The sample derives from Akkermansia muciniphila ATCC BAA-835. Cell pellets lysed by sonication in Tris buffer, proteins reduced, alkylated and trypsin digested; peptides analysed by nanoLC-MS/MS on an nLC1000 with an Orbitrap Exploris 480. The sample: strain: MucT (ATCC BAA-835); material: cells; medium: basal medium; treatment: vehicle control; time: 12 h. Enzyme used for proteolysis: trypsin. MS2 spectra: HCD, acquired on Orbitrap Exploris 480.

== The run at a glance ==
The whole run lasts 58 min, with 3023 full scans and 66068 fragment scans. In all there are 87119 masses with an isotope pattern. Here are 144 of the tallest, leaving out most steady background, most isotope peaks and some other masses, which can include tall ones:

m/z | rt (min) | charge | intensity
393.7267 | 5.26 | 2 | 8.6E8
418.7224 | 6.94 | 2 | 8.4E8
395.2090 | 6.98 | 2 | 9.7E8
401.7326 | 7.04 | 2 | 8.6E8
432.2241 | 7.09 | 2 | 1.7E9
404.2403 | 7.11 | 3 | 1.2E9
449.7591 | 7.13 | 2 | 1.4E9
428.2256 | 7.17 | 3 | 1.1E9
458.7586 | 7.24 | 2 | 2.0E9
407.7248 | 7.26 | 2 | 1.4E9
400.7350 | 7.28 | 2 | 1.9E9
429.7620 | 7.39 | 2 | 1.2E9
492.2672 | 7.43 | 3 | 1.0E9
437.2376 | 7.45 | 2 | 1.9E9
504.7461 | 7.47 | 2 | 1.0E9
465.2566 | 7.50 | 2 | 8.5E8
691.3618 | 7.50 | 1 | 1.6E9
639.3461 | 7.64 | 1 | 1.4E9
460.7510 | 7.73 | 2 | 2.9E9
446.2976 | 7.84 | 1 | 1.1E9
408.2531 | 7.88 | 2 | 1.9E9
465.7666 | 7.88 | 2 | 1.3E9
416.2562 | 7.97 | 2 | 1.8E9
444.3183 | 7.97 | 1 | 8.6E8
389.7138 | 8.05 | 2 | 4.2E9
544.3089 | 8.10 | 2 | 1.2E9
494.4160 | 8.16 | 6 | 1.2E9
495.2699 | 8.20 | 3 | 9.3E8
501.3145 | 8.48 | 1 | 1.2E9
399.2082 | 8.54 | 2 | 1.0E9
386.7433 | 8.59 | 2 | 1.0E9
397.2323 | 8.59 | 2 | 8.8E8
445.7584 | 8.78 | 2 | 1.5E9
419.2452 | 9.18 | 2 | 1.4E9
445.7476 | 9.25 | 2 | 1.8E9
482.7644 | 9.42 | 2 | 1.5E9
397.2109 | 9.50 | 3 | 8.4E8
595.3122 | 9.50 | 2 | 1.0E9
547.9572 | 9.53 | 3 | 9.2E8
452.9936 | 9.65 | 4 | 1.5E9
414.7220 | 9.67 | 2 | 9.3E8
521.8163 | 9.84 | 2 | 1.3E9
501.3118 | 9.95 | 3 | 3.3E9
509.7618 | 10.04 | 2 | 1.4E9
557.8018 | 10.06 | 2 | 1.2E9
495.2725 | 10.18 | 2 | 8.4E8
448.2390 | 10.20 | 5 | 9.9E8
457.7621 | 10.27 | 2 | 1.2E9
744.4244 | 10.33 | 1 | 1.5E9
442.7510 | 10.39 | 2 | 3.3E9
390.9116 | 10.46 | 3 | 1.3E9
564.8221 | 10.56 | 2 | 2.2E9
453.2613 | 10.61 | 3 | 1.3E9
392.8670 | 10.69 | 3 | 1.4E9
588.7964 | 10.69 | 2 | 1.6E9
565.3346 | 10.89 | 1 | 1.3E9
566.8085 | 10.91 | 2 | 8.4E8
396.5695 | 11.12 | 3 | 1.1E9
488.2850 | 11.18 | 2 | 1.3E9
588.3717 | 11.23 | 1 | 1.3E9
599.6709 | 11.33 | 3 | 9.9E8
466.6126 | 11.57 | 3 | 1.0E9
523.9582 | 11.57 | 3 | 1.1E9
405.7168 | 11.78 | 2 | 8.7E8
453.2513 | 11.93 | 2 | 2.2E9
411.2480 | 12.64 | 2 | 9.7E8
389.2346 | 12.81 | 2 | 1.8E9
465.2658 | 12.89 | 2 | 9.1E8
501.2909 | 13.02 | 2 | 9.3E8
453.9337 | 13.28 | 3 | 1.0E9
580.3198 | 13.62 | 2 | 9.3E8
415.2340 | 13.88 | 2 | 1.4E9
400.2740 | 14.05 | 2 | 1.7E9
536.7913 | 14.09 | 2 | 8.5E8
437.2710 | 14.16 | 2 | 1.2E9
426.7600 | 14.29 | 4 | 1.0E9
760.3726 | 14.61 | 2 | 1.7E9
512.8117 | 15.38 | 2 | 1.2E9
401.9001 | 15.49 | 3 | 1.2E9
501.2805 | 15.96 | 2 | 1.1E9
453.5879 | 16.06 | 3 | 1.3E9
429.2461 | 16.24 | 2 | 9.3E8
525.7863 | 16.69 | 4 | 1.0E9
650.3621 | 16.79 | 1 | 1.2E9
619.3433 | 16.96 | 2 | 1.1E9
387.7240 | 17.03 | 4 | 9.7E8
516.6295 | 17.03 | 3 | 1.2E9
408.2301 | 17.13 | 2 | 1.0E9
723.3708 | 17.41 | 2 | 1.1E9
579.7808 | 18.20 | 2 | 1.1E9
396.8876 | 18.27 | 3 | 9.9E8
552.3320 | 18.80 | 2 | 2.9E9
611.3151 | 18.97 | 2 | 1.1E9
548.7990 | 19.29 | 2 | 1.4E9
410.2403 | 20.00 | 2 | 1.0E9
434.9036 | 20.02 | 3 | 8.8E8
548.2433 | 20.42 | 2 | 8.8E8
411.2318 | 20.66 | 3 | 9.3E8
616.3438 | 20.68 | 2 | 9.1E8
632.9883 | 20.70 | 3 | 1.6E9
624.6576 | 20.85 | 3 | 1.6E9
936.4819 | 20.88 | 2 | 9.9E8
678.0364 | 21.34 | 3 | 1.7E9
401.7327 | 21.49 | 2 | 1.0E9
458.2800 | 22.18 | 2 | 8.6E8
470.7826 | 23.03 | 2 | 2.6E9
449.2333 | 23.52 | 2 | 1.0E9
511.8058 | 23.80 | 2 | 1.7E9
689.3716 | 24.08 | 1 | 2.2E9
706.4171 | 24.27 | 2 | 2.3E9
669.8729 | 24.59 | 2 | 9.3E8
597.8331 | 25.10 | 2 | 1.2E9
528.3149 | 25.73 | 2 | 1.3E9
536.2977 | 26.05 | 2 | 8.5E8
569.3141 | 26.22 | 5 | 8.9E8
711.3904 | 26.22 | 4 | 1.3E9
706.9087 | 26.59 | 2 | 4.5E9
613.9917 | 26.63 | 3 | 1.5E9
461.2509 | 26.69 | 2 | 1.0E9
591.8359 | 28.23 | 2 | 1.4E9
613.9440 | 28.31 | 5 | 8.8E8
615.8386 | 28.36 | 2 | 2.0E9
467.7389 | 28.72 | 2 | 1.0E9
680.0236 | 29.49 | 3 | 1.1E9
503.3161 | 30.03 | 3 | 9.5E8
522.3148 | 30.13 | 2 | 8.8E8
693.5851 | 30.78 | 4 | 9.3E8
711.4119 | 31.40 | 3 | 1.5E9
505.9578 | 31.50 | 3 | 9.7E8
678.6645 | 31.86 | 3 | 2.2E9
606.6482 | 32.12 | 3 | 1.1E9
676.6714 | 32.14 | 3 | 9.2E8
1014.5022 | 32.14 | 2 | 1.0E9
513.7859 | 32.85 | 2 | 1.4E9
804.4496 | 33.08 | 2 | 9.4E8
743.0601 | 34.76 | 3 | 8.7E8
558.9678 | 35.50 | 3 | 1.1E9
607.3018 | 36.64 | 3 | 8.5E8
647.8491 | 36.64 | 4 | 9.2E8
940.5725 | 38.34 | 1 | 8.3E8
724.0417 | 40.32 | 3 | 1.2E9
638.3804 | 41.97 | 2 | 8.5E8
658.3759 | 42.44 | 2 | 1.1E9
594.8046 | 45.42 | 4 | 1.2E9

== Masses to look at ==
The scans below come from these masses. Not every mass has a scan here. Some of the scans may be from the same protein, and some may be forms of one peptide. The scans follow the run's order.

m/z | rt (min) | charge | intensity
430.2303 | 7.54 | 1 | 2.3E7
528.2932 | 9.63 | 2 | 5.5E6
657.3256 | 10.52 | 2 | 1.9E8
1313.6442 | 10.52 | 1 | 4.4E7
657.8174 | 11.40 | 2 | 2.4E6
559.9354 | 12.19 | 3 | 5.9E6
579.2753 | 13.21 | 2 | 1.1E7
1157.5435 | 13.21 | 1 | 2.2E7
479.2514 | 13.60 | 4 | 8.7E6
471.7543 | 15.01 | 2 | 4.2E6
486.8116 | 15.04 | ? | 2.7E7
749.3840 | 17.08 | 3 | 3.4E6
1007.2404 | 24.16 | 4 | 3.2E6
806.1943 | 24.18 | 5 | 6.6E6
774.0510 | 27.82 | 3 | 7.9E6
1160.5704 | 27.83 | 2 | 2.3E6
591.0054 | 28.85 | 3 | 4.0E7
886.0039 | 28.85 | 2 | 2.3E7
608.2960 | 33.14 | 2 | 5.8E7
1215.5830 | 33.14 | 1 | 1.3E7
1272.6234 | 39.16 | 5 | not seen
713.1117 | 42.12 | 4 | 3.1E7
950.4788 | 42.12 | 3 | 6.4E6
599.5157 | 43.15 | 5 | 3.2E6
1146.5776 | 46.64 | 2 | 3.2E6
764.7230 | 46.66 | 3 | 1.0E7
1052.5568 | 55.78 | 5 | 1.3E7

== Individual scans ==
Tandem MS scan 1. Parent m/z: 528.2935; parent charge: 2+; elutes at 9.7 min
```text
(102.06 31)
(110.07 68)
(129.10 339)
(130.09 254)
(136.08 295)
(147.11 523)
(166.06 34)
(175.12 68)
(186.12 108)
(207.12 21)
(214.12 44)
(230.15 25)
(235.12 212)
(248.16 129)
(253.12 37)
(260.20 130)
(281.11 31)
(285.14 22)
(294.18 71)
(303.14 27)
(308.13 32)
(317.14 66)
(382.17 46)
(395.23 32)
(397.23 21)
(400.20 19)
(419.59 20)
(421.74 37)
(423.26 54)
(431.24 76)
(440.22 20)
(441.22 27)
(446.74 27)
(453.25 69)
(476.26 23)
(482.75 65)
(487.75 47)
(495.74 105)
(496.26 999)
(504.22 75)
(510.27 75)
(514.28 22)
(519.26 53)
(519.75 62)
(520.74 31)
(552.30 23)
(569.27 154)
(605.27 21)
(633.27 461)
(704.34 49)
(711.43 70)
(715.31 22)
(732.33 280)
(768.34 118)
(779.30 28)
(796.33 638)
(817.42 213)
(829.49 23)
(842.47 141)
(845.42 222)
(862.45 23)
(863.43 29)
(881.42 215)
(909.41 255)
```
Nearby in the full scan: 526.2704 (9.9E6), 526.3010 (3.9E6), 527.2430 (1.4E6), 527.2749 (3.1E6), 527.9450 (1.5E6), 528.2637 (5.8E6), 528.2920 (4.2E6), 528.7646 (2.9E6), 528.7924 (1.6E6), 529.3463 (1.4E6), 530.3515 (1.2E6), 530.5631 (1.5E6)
Proposed peptide: NVMSAHLKR
Probability: 0.25
Protein: Alkyl sulfatase and related hydrolase-like protein (Amuc_2022, B2UP61), if the peptide is right
Peak identities: y1 +R = 175.12 | y6 = 711.43 | y7 +M = 842.47 | y7²⁺ = 421.74 | b2 +NV = 214.12 | a2 = 186.12 | imm H = 110.07
Likely interfering peptide: RAM(ox)EEYIK, 2+, precursor 528.26. Ions: y1 = 147.11 | y2 = 260.20 | y3 = 423.26 | b4 = 504.22 | y4 = 552.30 | b5 = 633.27 | b6 = 796.33 | b7 = 909.41

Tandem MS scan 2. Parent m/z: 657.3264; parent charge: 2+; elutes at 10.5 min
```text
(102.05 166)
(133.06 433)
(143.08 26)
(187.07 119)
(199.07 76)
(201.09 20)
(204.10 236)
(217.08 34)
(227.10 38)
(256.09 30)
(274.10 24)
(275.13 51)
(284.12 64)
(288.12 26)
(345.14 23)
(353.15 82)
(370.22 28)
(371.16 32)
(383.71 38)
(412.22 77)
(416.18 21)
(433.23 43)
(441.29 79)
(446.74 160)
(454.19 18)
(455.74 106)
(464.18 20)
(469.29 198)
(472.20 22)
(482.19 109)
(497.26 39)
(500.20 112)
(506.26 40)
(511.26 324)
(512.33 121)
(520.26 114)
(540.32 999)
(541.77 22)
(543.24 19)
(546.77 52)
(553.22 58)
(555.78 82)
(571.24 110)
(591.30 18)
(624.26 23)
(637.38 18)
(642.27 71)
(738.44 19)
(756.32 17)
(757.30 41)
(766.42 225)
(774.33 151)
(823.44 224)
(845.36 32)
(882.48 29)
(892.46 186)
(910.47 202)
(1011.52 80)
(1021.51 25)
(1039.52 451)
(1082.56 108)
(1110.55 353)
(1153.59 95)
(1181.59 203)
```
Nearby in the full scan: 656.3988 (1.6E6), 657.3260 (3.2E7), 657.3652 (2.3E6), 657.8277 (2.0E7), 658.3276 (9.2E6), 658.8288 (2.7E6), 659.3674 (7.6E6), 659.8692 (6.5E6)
Proposed peptide: RVNVAPEGSEAAN
Probability: 0.99
Protein: Large ribosomal subunit protein bL27 (rpmA, B2UNV3)
Peak identities: y1 +N = 133.06 | y2 +A = 204.10 | y3 +A = 275.13 | y8 = 774.33 | y9 +A = 845.36 | b3 +RVN = 370.22 | b4 +V = 469.29 | b5 +A = 540.32 | b6 +P = 637.38 | b7 +E = 766.42 | b7²⁺ = 383.71 | b8 +G = 823.44 | b8²⁺ = 412.22 | b9 +S = 910.47 | b9²⁺ = 455.74 | b10 +E = 1039.52 | b10²⁺ = 520.26 | b11 +A = 1110.55 | b11²⁺ = 555.78 | b12 +A = 1181.59 | b12²⁺ = 591.30 | y2-NH3 = 187.07 | y8-H2O = 756.32 | y8-NH3 = 757.30 | b9-H2O = 892.46 | b9-H2O²⁺ = 446.74 | b10-H2O = 1021.51 | b10-H2O²⁺ = 511.26 | b11-H2O²⁺ = 546.77 | a4 = 441.29 | a5 = 512.33 | a9 = 882.48 | a10 = 1011.52 | a11 = 1082.56 | a12 = 1153.59 | int(AA) = 143.08 | int(SE-H2O) = 199.07 | int(EA) = 201.09 | int(SE) = 217.08 | int(PE) = 227.10 | int(EGS-H2O) = 256.09 | int(EGS) = 274.10 | int(PEG) = 284.12 | int(SEA) = 288.12 | int(GSEA) = 345.14 | int(PEGS) = 371.16 | int(PEGSE) = 500.20 | int(PEGSEA) = 571.24 | imm E = 102.05

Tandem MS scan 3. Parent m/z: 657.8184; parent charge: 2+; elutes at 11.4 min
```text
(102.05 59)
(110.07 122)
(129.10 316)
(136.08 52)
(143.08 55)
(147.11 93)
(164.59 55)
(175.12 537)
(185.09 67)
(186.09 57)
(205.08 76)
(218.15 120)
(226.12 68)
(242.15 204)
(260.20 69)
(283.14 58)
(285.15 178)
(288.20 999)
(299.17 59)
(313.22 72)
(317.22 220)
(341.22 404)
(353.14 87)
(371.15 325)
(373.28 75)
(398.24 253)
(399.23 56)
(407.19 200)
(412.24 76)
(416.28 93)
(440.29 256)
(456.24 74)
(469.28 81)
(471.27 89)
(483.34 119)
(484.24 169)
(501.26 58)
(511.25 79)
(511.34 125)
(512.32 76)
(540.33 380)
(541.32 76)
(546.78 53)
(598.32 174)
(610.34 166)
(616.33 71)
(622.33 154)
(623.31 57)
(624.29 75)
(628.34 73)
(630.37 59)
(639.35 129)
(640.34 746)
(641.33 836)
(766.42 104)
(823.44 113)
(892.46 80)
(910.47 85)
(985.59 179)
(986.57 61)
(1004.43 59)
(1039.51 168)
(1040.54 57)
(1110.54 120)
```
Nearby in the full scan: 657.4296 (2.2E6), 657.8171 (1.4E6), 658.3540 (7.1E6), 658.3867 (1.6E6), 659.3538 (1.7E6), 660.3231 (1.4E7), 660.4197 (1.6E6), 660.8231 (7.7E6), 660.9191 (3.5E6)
Against scan 2, this peptide measures about 0.98 Da heavier. Shared peaks include that scan's b4, b5, b7, b8, b9, b10 and b11. Shifted by that mass: scan 2's y2 to 205.08.
Proposed peptide: RVNVAPEGSEAAN(deam)
Probability: 0.85
Protein: Large ribosomal subunit protein bL27 (rpmA, B2UNV3)
Peak identities: y2 +AN(deam) = 205.08 | b4 = 469.28 | b5 +A = 540.33 | b7 +PE = 766.42 | b8 +G = 823.44 | b9 +S = 910.47 | b10 +E = 1039.51 | b11 +A = 1110.54 | b9-H2O = 892.46 | b10-H2O²⁺ = 511.25 | b11-H2O²⁺ = 546.78 | imm E = 102.05

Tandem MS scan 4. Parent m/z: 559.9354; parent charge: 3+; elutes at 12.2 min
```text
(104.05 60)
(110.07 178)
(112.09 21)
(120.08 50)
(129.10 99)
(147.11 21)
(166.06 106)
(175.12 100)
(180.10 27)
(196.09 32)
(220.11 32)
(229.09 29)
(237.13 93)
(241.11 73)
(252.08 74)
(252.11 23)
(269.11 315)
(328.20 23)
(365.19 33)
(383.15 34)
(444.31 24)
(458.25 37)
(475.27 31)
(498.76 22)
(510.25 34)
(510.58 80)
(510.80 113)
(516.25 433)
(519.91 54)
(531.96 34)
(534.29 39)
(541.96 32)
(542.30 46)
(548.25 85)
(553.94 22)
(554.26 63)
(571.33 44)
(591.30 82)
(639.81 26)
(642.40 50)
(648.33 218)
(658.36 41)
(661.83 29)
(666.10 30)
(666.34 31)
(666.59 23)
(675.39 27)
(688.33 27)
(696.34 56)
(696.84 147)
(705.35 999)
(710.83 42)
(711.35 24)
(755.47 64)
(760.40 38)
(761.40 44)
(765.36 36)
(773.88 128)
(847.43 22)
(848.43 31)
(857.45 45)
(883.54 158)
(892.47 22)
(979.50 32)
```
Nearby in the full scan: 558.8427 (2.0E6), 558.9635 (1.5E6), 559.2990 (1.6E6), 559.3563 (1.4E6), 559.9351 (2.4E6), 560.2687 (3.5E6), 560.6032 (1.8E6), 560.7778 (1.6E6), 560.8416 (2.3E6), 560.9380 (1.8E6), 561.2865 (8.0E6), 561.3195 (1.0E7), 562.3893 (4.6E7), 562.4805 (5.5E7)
Proposed peptide: MHNNNASSFSISGRR
Probability: 0.99
Protein: VWFA domain-containing protein (Amuc_0136, B2ULT6)
Peak identities: y1 +R = 175.12 | y4 +SGR = 475.27 | y6 +SI = 675.39 | y9²⁺ +SSF = 498.76 | y10²⁺ +A = 534.29 | y11²⁺ +N = 591.30 | y12²⁺ +N = 648.33 | y13²⁺ +N = 705.35 | y14²⁺ +H = 773.88 | y14³⁺ = 516.25 | b2 +MH = 269.11 | b3 +N = 383.15 | y4-NH3 = 458.25 | y5-NH3 = 571.33 | y6-NH3 = 658.36 | y8-NH3 = 892.47 | y9-NH3 = 979.50 | y12-NH3²⁺ = 639.81 | y13-H2O²⁺ = 696.34 | y13-NH3²⁺ = 696.84 | y14-NH3²⁺ = 765.36 | a2 = 241.11 | precursor-NH3³⁺ = 554.26 | int(NN) = 229.09 | int(HN) = 252.11 | imm M = 104.05 | imm H = 110.07 | imm R-NH3 = 112.09 | imm F = 120.08

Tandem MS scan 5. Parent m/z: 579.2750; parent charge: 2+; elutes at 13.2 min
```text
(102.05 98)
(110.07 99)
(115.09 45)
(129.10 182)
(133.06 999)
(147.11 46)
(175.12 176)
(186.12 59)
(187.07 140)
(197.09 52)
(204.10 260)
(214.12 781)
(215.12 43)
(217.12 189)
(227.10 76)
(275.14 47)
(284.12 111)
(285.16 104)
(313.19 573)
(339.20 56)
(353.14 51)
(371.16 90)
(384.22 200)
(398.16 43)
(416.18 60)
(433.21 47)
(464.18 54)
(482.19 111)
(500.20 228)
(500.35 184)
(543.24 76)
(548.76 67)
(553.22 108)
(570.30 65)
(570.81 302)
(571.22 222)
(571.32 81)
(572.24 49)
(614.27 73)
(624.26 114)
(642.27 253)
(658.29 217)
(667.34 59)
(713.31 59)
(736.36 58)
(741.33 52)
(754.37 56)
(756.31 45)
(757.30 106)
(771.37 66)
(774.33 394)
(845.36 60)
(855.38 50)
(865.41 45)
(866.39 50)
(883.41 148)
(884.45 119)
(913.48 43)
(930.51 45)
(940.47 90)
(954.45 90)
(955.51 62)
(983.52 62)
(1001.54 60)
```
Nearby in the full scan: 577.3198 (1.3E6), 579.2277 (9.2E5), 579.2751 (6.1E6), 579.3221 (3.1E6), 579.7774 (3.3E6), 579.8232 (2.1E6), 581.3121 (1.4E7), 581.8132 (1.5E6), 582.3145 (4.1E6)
Against scan 2, the neutral mass is about 156.10 Da lighter. Shared peaks include scan 2's y1, y2, y3, y8 and y9. Shifted by that mass: that scan's b3 to 214.12 (b2 here), b4 to 313.19 (b3 here), b5 to 384.22 (b4 here), b8 to 667.34 (b7 here), b9 to 754.37 (b8 here).
Proposed peptide: VNVAPEGSEAAN
Probability: 0.99
Protein: Large ribosomal subunit protein bL27 (rpmA, B2UNV3)
Peak identities: y1 +N = 133.06 | y2 +A = 204.10 | y3 +A = 275.14 | y8 = 774.33 | y9 +A = 845.36 | b2 +VN = 214.12 | b3 +V = 313.19 | b4 +A = 384.22 | b7 +PEG = 667.34 | b8 +S = 754.37 | b9 +E = 883.41 | b10 +A = 954.45 | y2-NH3 = 187.07 | y8-H2O = 756.31 | y8-NH3 = 757.30 | b2-NH3 = 197.09 | b8-H2O = 736.36 | b9-H2O = 865.41 | b9-NH3 = 866.39 | a2 = 186.12 | int(PE) = 227.10 | int(PEG) = 284.12 | int(NVA) = 285.16 | int(PEGS) = 371.16 | int(PEGSE) = 500.20 | imm E = 102.05

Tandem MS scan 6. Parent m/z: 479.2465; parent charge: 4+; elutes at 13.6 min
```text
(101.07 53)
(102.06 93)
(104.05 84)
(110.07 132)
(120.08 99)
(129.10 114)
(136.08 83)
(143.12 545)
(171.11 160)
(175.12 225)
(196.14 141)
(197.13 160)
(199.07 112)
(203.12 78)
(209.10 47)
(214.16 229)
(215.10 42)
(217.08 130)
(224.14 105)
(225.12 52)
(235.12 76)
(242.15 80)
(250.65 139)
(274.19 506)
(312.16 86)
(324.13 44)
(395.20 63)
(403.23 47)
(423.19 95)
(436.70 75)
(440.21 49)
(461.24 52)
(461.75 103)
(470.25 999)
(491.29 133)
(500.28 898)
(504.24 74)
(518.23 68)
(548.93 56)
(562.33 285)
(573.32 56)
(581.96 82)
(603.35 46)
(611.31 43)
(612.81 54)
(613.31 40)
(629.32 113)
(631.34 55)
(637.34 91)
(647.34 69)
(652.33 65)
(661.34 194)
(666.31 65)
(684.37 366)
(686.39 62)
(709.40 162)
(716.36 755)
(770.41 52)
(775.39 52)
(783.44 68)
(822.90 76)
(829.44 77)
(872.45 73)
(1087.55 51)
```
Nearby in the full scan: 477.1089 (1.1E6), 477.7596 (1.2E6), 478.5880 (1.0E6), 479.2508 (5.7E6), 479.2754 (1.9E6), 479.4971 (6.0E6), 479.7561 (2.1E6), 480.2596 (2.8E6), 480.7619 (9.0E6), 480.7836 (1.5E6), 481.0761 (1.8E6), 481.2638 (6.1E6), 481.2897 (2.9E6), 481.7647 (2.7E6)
Proposed peptide: AVVDAHPHTNYFASTKR
Probability: 0.99
Protein: Alkyl sulfatase and related hydrolase-like protein (Amuc_2022, B2UP61)
Peak identities: y1 +R = 175.12 | y4 +STK = 491.29 | y5 +A = 562.33 | y6 +F = 709.40 | y9 +TNY = 1087.55 | y10²⁺ +H = 612.81 | y11²⁺ +P = 661.34 | y14²⁺ +DAH = 822.90 | y14³⁺ = 548.93 | y15³⁺ +V = 581.96 | b2 +AV = 171.11 | b14³⁺ = 504.24 | y11-H2O²⁺ = 652.33 | a2 = 143.12 | int(DAH) = 324.13 | imm H = 110.07 | imm F = 120.08 | imm Y = 136.08

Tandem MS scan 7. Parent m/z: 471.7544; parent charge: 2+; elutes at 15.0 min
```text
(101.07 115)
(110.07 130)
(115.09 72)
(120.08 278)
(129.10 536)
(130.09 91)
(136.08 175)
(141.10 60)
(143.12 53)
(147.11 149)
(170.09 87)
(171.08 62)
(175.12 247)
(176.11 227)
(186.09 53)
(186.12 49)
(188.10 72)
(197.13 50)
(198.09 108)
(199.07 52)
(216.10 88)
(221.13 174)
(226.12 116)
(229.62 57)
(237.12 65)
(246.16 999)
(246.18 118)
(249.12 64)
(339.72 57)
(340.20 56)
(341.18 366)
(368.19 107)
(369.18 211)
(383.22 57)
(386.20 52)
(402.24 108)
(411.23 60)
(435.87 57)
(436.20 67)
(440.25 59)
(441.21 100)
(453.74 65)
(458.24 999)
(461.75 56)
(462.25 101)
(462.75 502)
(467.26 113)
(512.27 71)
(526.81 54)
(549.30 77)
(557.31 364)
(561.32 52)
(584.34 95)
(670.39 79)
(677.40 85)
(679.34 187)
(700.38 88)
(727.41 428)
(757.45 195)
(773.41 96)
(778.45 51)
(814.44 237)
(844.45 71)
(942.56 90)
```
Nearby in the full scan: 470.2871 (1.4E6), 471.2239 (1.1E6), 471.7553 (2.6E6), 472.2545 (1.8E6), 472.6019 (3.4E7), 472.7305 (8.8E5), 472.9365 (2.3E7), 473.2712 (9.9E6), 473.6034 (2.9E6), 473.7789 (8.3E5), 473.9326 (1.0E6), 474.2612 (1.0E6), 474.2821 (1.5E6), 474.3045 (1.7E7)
Proposed peptide: QSGLVPDAR
Probability: 0.99
Protein: TsaA-like domain-containing protein (Amuc_0110, B2ULR1)
Peak identities: y1 +R = 175.12 | y2 +A = 246.16 | y4 +PD = 458.24 | y4²⁺ = 229.62 | y5 +V = 557.31 | y6 +L = 670.39 | y7 +G = 727.41 | y8 +S = 814.44 | b2 +QS = 216.10 | b4 +GL = 386.20 | y4-NH3 = 441.21 | b2-H2O = 198.09 | b2-NH3 = 199.07 | b4-H2O = 368.19 | b4-NH3 = 369.18 | b5-H2O = 467.26 | b7-H2O = 679.34 | a1 = 101.07 | a2 = 188.10 | precursor-H2O²⁺ = 462.75 | int(VP) = 197.13
Likely interfering peptide: FTPQGKPVVTDVK, 3+, precursor 472.60. Ions: y1 = 147.11 | y2 = 246.18 | b2 = 249.12 | y4 = 462.25 | y5 = 561.32 | y7 = 757.45 | y9 = 942.56

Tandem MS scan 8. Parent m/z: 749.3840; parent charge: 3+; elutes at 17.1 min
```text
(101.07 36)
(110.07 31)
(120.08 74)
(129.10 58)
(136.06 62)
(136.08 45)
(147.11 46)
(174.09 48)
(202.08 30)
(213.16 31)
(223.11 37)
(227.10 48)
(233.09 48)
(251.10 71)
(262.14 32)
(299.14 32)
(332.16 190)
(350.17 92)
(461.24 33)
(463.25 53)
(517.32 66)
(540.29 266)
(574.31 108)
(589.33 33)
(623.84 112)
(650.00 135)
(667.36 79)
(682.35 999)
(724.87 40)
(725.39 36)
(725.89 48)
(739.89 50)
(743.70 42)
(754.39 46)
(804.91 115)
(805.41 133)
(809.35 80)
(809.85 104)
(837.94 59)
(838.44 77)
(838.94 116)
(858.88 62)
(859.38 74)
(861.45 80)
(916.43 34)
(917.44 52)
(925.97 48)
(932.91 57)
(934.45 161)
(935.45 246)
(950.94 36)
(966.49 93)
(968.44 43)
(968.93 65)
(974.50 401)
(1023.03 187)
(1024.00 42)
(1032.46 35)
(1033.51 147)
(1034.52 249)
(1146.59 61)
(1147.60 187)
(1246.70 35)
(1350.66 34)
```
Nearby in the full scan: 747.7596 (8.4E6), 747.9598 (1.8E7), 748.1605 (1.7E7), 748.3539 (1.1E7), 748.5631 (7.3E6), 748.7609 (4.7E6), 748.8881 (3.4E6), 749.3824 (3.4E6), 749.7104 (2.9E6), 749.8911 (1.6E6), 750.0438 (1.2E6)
Proposed peptide: NSPPEITGQKDYRQDAGTLR
Probability: 0.90
Protein: Alkyl sulfatase and related hydrolase-like protein (Amuc_2022, B2UP61)
Peak identities: y5 = 517.32 | y9²⁺ = 540.29 | y13²⁺ = 754.39 | y14²⁺ +T = 804.91 | y15²⁺ +I = 861.45 | y16²⁺ +E = 925.97 | y17²⁺ +P = 974.50 | y17³⁺ = 650.00 | y18²⁺ +P = 1023.03 | y18³⁺ = 682.35 | b2 +NS = 202.08 | b3 +P = 299.14 | b10-H2O = 1034.52 | a2 = 174.09 | precursor-NH3³⁺ = 743.70 | imm Q = 101.07 | imm Y = 136.08 | y14²⁺ iso1 = 805.41

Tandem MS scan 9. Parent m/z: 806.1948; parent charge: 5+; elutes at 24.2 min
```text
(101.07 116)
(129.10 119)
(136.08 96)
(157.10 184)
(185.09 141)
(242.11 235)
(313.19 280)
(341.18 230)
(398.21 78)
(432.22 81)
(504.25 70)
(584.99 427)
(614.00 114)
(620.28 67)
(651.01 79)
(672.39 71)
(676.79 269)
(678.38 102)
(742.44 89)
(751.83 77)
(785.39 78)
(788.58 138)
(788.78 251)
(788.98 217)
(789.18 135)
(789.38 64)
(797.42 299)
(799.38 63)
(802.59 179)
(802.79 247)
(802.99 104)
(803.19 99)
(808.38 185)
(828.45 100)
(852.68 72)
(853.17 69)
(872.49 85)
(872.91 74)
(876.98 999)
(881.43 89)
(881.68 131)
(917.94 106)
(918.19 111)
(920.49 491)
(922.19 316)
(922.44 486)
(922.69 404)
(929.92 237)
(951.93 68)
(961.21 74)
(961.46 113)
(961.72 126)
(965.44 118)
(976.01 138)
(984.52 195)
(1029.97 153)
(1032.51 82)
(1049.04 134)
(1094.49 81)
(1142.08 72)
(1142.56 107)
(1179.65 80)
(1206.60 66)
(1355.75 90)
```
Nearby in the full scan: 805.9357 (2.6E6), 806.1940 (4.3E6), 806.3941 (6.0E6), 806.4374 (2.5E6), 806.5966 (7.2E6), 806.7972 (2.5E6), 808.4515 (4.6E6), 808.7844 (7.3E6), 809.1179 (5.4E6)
Proposed peptide: SPGVYDANQNDRQGIQDAEQSPGDKPVTWSISRPNAK as its M+1 isotope
Probability: 0.90
Protein: Alkyl sulfatase and related hydrolase-like protein (Amuc_2022, B2UP61)
Peak identities: y6 = 672.39 | y8 +SI = 872.49 | y12 = 1355.75 | y12²⁺ = 678.38 | y13²⁺ +K = 742.44 | y15²⁺ +GD = 828.45 | y16²⁺ +P = 876.98 | y16³⁺ = 584.99 | y17²⁺ +S = 920.49 | y17³⁺ = 614.00 | y18²⁺ +Q = 984.52 | y19²⁺ +E = 1049.04 | y21²⁺ +DA = 1142.08 | b2 +SP = 185.09 | b3 +G = 242.11 | b4 +V = 341.18 | b5 +Y = 504.25 | b14²⁺ = 751.83 | b15²⁺ +I = 808.38 | b17²⁺ +QD = 929.92 | b18²⁺ +A = 965.44 | b19²⁺ +E = 1029.97 | y1-H2O = 129.10 | y18-NH3²⁺ = 976.01 | b15-H2O²⁺ = 799.38 | a2 = 157.10 | a4 = 313.19 | precursor-NH3⁵⁺ = 802.59 | int(PGDK) = 398.21 | imm Q = 101.07 | imm Y = 136.08 | precursor-NH3⁵⁺ iso1 = 802.79 | precursor-NH3⁵⁺ iso2 = 802.99 | precursor-NH3⁵⁺ iso3 = 803.19

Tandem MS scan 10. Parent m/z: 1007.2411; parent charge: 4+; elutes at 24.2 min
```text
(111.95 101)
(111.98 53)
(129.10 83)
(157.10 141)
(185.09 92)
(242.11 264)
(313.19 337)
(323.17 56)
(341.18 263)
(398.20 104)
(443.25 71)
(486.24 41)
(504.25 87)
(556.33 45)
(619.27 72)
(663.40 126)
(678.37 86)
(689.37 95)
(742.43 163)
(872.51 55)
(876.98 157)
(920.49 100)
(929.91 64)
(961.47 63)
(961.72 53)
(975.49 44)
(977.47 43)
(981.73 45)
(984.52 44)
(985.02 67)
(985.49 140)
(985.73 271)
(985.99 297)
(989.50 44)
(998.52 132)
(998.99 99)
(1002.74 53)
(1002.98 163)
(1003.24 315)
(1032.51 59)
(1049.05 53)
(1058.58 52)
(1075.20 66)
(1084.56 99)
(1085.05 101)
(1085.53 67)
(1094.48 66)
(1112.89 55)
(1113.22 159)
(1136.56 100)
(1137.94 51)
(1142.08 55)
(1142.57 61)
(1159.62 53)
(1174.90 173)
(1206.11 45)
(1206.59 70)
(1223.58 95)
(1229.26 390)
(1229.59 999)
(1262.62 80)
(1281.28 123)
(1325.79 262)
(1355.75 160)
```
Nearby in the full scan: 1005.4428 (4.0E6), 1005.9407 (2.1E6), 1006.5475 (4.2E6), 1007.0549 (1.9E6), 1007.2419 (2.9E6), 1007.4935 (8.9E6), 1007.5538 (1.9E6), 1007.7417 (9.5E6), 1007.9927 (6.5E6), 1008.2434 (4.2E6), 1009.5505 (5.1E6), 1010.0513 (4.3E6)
Proposed peptide: SPGVYDANQNDRQGIQDAEQSPGDKPVTWSISRPNAK
Probability: 0.90
Protein: Alkyl sulfatase and related hydrolase-like protein (Amuc_2022, B2UP61)
Peak identities: y9 = 1058.58 | y10 +T = 1159.62 | y12 +PV = 1355.75 | y12²⁺ = 678.37 | y13²⁺ +K = 742.43 | y16²⁺ +PGD = 876.98 | y17²⁺ +S = 920.49 | y18²⁺ +Q = 984.52 | y19²⁺ +E = 1049.05 | y20²⁺ +A = 1084.56 | y21²⁺ +D = 1142.08 | y22²⁺ +Q = 1206.11 | y30³⁺ = 1112.89 | y31³⁺ +A = 1136.56 | y32³⁺ +D = 1174.90 | y33³⁺ +Y = 1229.26 | y35³⁺ +GV = 1281.28 | y36⁴⁺ +P = 985.49 | b2 +SP = 185.09 | b3 +G = 242.11 | b4 +V = 341.18 | b5 +Y = 504.25 | b6 +D = 619.27 | b17²⁺ = 929.91 | y1-H2O = 129.10 | b4-H2O = 323.17 | b5-H2O = 486.24 | a2 = 157.10 | a4 = 313.19 | precursor-H2O⁴⁺ = 1002.74 | precursor-NH3⁴⁺ = 1002.98 | int(PGDK) = 398.20 | y18²⁺ iso1 = 985.02 | y36⁴⁺ iso1 = 985.73 | y36⁴⁺ iso2 = 985.99 | precursor-NH3⁴⁺ iso1 = 1003.24 | y30³⁺ iso1 = 1113.22 | y33³⁺ iso1 = 1229.59

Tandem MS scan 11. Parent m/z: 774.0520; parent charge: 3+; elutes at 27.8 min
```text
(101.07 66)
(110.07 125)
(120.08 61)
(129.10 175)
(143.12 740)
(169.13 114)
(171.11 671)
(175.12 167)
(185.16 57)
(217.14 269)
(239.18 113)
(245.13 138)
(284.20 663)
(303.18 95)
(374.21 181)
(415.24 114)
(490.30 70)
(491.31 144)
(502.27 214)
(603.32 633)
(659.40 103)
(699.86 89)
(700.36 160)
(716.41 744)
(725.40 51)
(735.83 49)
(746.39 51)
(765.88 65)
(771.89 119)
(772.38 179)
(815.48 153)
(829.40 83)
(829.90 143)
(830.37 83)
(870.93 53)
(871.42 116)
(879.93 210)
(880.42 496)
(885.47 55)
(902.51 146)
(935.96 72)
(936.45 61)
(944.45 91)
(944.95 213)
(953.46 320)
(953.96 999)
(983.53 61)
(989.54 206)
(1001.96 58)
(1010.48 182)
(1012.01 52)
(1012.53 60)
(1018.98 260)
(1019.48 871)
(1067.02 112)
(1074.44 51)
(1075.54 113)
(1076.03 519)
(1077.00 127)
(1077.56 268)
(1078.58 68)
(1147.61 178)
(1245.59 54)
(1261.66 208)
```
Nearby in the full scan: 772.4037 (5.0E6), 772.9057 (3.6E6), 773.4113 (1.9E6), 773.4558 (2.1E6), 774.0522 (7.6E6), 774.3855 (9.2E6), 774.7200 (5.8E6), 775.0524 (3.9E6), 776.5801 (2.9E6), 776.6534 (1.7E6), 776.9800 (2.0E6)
Proposed peptide: AVIMFTDGSHNASSSVLTQAQR
Probability: 0.99
Protein: VWFA domain-containing protein (Amuc_0136, B2ULT6)
Peak identities: y1 +R = 175.12 | y2 +Q = 303.18 | y3 +A = 374.21 | y4 +Q = 502.27 | y5 +T = 603.32 | y6 +L = 716.41 | y7 +V = 815.48 | y8 +S = 902.51 | y9 +S = 989.54 | y11 +AS = 1147.61 | y12 +N = 1261.66 | y13²⁺ +H = 699.86 | y15²⁺ +GS = 771.89 | y16²⁺ +D = 829.40 | y17²⁺ +T = 879.93 | y18²⁺ +F = 953.46 | y19²⁺ +M = 1018.98 | b2 +AV = 171.11 | b3 +I = 284.20 | b4 +M = 415.24 | y17-NH3²⁺ = 871.42 | y18-H2O²⁺ = 944.45 | y18-NH3²⁺ = 944.95 | a2 = 143.12 | int(IM-CO) = 217.14 | int(IM) = 245.13 | imm Q = 101.07 | imm H = 110.07 | imm F = 120.08 | y15²⁺ iso1 = 772.38 | y16²⁺ iso1 = 829.90

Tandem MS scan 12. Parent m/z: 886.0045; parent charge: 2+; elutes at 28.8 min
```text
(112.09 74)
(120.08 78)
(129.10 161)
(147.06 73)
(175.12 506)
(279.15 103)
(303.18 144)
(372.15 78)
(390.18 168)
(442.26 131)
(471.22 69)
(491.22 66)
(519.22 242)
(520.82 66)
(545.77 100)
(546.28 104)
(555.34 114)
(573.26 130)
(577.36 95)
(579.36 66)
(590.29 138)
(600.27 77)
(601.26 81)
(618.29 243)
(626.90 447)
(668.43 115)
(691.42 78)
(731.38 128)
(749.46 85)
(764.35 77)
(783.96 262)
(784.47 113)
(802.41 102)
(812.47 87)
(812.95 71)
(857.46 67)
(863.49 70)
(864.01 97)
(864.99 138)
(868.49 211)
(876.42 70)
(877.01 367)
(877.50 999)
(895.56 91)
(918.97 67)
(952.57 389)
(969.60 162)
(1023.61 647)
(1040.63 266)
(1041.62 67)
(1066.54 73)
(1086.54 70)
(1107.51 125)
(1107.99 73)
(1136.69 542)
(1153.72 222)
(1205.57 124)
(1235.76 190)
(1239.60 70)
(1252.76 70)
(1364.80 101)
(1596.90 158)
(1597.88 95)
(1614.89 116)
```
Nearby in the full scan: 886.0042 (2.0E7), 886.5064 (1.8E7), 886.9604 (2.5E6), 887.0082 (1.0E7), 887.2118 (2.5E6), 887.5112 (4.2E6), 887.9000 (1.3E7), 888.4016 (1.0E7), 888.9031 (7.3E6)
Proposed peptide: FGGQEVIAGNIIIRQR
Probability: 0.99
Protein: Large ribosomal subunit protein bL27 (rpmA, B2UNV3)
Peak identities: y1 +R = 175.12 | y2 +Q = 303.18 | y8 = 969.60 | y9 +A = 1040.63 | y9²⁺ = 520.82 | y10 +I = 1153.72 | y10²⁺ = 577.36 | y11²⁺ +V = 626.90 | y12²⁺ +E = 691.42 | y14²⁺ +GQ = 783.96 | y15²⁺ +G = 812.47 | b4 = 390.18 | b5 +E = 519.22 | b6 +V = 618.29 | b7 +I = 731.38 | b8 +A = 802.41 | b11 +GNI = 1086.54 | b15 = 1596.90 | y3-NH3 = 442.26 | y4-NH3 = 555.34 | y5-NH3 = 668.43 | y7-NH3 = 895.56 | y8-NH3 = 952.57 | y9-NH3 = 1023.61 | y10-NH3 = 1136.69 | y11-NH3 = 1235.76 | y12-NH3 = 1364.80 | b6-H2O = 600.27 | b6-NH3 = 601.26 | a6 = 590.29 | precursor-H2O²⁺ = 877.01 | precursor-NH3²⁺ = 877.50 | imm R-NH3 = 112.09 | imm F = 120.08

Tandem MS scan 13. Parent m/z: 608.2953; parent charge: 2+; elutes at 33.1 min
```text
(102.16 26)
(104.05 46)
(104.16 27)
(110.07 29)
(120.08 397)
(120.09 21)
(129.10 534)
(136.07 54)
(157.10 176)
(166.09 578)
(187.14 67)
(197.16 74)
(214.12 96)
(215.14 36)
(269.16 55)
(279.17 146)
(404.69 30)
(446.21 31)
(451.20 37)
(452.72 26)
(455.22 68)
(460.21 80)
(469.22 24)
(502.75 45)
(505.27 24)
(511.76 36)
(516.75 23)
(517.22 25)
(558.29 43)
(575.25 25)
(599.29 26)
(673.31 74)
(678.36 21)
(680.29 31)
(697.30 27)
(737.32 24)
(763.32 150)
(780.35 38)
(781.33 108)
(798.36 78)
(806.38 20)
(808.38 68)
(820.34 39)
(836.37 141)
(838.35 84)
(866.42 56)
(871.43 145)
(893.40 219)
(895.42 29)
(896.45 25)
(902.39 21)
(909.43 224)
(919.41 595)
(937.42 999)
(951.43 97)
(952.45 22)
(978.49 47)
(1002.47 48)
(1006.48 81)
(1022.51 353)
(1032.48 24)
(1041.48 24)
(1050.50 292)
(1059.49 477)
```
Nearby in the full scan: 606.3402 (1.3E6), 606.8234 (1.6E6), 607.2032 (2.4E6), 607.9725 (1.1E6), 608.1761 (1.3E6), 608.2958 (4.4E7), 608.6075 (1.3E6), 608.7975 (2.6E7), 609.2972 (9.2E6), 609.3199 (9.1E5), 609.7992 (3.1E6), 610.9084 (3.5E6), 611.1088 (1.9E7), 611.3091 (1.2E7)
Proposed peptide: GVGMGRDYTIF
Probability: 0.99
Protein: Large ribosomal subunit protein bL27 (rpmA, B2UNV3)
Peak identities: y1 +F = 166.09 | y2 +I = 279.17 | y7 = 871.43 | y8 +M = 1002.47 | y9 +G = 1059.49 | b2 +GV = 157.10 | b3 +G = 214.12 | b6 +MGR = 558.29 | b7 +D = 673.31 | b8 +Y = 836.37 | b9 +T = 937.42 | b9²⁺ = 469.22 | b10 +I = 1050.50 | y9-H2O = 1041.48 | b9-H2O = 919.41 | b9-H2O²⁺ = 460.21 | b10-H2O²⁺ = 516.75 | a2 = 129.10 | a8 = 808.38 | a9 = 909.43 | a10 = 1022.51 | precursor-H2O²⁺ = 599.29 | int(TI-CO) = 187.14 | int(TI) = 215.14 | imm M = 104.05 | imm F = 120.08 | imm Y = 136.07

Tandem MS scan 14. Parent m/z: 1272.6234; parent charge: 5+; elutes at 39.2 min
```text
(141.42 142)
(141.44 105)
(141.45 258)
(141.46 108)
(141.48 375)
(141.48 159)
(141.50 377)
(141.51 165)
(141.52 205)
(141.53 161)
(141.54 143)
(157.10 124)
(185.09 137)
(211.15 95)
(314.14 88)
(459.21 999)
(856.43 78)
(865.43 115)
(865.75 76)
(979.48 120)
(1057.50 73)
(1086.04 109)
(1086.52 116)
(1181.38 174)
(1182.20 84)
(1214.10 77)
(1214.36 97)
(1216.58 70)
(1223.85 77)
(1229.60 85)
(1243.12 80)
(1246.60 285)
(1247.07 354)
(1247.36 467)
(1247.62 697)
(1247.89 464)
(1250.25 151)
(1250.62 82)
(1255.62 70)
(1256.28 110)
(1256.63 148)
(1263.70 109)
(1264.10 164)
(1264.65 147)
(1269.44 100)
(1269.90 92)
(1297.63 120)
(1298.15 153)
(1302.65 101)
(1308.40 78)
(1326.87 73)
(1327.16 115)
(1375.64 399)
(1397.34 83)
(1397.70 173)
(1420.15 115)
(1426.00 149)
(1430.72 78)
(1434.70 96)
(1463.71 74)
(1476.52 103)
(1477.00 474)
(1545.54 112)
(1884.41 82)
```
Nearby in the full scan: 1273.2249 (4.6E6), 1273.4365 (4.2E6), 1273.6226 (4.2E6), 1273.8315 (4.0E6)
Proposed peptide: no confident match

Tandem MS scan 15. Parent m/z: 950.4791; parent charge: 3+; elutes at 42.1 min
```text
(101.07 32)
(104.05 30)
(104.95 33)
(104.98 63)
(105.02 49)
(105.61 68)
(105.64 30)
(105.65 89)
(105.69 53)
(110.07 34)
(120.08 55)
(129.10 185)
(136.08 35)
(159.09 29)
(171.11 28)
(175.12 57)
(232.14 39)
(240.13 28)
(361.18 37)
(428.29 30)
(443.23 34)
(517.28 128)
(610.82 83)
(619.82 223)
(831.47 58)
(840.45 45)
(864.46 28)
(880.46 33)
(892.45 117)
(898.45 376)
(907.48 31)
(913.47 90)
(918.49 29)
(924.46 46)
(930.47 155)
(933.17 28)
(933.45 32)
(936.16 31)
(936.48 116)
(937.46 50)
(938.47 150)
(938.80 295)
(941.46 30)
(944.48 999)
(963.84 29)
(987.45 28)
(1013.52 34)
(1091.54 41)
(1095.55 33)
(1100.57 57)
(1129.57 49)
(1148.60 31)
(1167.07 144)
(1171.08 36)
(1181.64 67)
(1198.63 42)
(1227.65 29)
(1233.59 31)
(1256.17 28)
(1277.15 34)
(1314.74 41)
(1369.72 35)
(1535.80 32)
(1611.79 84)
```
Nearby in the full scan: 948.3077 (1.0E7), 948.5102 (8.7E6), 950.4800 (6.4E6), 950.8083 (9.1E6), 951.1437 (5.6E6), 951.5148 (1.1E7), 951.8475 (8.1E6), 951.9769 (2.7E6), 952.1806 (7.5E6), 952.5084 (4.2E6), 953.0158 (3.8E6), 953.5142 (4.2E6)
Proposed peptide: GVGMGRDYTIFSLVDGRVFFDREGR
Probability: 0.90
Protein: Large ribosomal subunit protein bL27 (rpmA, B2UNV3)
Peak identities: y1 +R = 175.12 | y2 +G = 232.14 | y3 +E = 361.18 | y4 +R = 517.28 | y9 = 1181.64 | y10²⁺ +G = 619.82 | y23³⁺ = 898.45 | b15 = 1611.79 | b21²⁺ = 1167.07 | y10-H2O²⁺ = 610.82 | b20-H2O²⁺ = 1100.57 | a2 = 129.10 | precursor-H2O³⁺ = 944.48 | imm M = 104.05 | imm F = 120.08 | imm Y = 136.08

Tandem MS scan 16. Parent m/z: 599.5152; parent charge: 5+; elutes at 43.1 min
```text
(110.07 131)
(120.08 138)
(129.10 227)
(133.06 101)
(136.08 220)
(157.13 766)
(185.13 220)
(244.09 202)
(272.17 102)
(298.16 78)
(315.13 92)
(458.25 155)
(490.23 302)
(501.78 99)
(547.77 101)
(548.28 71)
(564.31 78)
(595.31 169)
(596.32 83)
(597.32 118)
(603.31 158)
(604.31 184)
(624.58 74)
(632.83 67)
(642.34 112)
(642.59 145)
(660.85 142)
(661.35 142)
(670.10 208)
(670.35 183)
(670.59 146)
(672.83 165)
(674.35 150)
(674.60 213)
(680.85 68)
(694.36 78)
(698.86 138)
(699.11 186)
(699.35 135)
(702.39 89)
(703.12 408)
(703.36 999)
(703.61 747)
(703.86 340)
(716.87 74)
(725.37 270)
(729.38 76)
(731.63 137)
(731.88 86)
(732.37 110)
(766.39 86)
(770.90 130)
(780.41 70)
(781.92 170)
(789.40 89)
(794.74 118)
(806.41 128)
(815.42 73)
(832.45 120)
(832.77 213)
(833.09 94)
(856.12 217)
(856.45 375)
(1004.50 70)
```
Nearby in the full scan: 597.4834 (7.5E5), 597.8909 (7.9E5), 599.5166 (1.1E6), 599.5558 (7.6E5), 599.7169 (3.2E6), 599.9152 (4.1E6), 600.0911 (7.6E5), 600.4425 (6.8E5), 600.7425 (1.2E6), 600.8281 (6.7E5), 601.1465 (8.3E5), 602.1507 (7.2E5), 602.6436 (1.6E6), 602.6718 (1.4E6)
Proposed peptide: ALDQAIQRYEDKIEILFSQHHWPR
Probability: 0.99
Protein: Alkyl sulfatase and related hydrolase-like protein (Amuc_2022, B2UP61)
Peak identities: y2 +PR = 272.17 | y3 +W = 458.25 | y4 +H = 595.31 | y4²⁺ = 298.16 | y5 +H = 732.37 | y8²⁺ +FSQ = 547.77 | y9²⁺ +L = 604.31 | y10²⁺ +I = 660.85 | y11²⁺ +E = 725.37 | y12²⁺ +I = 781.92 | y13³⁺ +K = 564.31 | y18³⁺ = 794.74 | y19³⁺ +I = 832.45 | y20³⁺ +A = 856.12 | b2 +AL = 185.13 | b15³⁺ = 596.32 | a2 = 157.13 | int(DQA) = 315.13 | imm H = 110.07 | imm F = 120.08 | imm Y = 136.08 | y10²⁺ iso1 = 661.35 | y20³⁺ iso1 = 856.45

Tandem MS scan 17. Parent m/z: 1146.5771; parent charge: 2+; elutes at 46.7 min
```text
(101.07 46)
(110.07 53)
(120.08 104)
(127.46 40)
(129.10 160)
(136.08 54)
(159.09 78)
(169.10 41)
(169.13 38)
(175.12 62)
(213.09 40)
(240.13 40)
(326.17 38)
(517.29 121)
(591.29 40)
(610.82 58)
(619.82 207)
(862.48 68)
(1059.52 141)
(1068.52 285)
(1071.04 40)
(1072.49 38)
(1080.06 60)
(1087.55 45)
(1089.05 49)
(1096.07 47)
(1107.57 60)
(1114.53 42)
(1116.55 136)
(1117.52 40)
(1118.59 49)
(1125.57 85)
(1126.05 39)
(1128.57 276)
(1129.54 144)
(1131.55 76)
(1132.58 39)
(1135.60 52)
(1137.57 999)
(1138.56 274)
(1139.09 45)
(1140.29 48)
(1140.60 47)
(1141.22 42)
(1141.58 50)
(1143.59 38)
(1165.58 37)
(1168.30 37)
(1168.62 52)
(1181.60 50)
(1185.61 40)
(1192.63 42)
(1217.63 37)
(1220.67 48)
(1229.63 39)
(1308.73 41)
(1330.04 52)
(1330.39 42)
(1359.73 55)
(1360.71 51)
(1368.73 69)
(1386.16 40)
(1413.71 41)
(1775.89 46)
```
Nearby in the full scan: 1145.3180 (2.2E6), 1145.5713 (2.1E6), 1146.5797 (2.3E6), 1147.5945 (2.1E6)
Relative to scan 15, this peptide measures about 557.28 Da lighter. Recurring here: scan 15's y1, y4 and y10²⁺.
Proposed peptide: DYTIFSLVDGRVFFDREGR
Probability: 0.90
Protein: Large ribosomal subunit protein bL27 (rpmA, B2UNV3)
Peak identities: y1 +R = 175.12 | y4 +REG = 517.29 | y9 = 1181.60 | y10²⁺ +G = 619.82 | y18²⁺ = 1089.05 | b15 = 1775.89 | b18²⁺ +REG = 1059.52 | y10-H2O²⁺ = 610.82 | y18-H2O²⁺ = 1080.06 | precursor-H2O²⁺ = 1137.57 | imm F = 120.08 | imm Y = 136.08

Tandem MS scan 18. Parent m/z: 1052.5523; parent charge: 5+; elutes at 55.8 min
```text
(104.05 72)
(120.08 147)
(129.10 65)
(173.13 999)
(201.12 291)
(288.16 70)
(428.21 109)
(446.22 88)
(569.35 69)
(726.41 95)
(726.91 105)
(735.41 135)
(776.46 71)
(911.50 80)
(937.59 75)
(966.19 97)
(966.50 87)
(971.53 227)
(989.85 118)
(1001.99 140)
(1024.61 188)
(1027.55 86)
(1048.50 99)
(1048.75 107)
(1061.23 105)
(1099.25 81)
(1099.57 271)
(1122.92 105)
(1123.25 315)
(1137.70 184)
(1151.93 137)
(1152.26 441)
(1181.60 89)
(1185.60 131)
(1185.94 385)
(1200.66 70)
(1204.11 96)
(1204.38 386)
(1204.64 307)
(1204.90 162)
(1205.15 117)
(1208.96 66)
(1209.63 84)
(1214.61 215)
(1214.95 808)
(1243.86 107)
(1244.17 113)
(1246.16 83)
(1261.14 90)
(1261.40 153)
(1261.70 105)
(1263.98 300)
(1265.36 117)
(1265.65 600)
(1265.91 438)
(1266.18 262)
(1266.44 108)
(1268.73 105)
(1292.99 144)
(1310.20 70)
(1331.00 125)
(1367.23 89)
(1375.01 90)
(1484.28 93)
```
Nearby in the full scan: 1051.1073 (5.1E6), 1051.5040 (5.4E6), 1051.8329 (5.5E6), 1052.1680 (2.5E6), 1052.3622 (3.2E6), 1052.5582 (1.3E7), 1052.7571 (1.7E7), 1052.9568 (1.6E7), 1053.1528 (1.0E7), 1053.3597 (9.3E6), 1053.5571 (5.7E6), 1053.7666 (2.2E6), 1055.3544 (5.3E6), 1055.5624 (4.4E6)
Proposed peptide: unknown

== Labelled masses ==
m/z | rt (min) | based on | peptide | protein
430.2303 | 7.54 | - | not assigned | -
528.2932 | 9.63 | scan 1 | NVMSAHLKR (only a guess) | Alkyl sulfatase and related hydrolase-like protein (B2UP61), if the peptide is right
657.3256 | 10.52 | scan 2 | RVNVAPEGSEAAN | rpmA
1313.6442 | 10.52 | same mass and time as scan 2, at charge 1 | RVNVAPEGSEAAN | rpmA
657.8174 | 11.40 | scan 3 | RVNVAPEGSEAAN(deam) | rpmA
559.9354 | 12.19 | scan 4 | MHNNNASSFSISGRR | VWFA domain-containing protein (B2ULT6)
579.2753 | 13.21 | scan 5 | VNVAPEGSEAAN | rpmA
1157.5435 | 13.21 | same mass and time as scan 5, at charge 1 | VNVAPEGSEAAN | rpmA
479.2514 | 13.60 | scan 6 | AVVDAHPHTNYFASTKR | Alkyl sulfatase and related hydrolase-like protein (B2UP61)
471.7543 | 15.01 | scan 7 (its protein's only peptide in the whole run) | QSGLVPDAR | TsaA-like domain-containing protein (B2ULR1) (rests on one peptide)
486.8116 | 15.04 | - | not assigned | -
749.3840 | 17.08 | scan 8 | NSPPEITGQKDYRQDAGTLR | Alkyl sulfatase and related hydrolase-like protein (B2UP61)
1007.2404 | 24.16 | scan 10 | SPGVYDANQNDRQGIQDAEQSPGDKPVTWSISRPNAK | Alkyl sulfatase and related hydrolase-like protein (B2UP61)
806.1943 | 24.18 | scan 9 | SPGVYDANQNDRQGIQDAEQSPGDKPVTWSISRPNAK as its M+1 isotope | Alkyl sulfatase and related hydrolase-like protein (B2UP61)
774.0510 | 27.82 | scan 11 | AVIMFTDGSHNASSSVLTQAQR | VWFA domain-containing protein (B2ULT6)
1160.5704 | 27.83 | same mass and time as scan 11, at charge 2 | AVIMFTDGSHNASSSVLTQAQR | VWFA domain-containing protein (B2ULT6)
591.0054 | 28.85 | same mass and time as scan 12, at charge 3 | FGGQEVIAGNIIIRQR | rpmA
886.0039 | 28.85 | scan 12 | FGGQEVIAGNIIIRQR | rpmA
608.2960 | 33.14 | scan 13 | GVGMGRDYTIF | rpmA
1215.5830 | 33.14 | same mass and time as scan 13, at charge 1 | GVGMGRDYTIF | rpmA
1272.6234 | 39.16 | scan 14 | not assigned | -
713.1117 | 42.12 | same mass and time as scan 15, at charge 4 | GVGMGRDYTIFSLVDGRVFFDREGR | rpmA
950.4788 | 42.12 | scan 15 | GVGMGRDYTIFSLVDGRVFFDREGR | rpmA
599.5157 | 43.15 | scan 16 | ALDQAIQRYEDKIEILFSQHHWPR | Alkyl sulfatase and related hydrolase-like protein (B2UP61)
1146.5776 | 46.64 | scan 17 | DYTIFSLVDGRVFFDREGR | rpmA
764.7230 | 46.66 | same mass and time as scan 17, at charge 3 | DYTIFSLVDGRVFFDREGR | rpmA
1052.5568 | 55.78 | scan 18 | not assigned | -

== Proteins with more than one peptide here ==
- Scans 2, 3, 5, 12, 13, 15 and 17: 6 peptides of Large ribosomal subunit protein bL27 (rpmA, B2UNV3). These scans cover residues 26-41 and 50-87 of its 87 residues.
- Scans 4 and 11: 2 peptides of VWFA domain-containing protein (Amuc_0136, B2ULT6). These scans cover residues 159-180 and 288-302 of its 732 residues.
- Scans 6, 8, 9, 10 and 16: 4 peptides of Alkyl sulfatase and related hydrolase-like protein (Amuc_2022, B2UP61). These scans cover residues 43-79, 139-155, 221-244 and 296-315 of its 491 residues. Scan 1 may belong here too.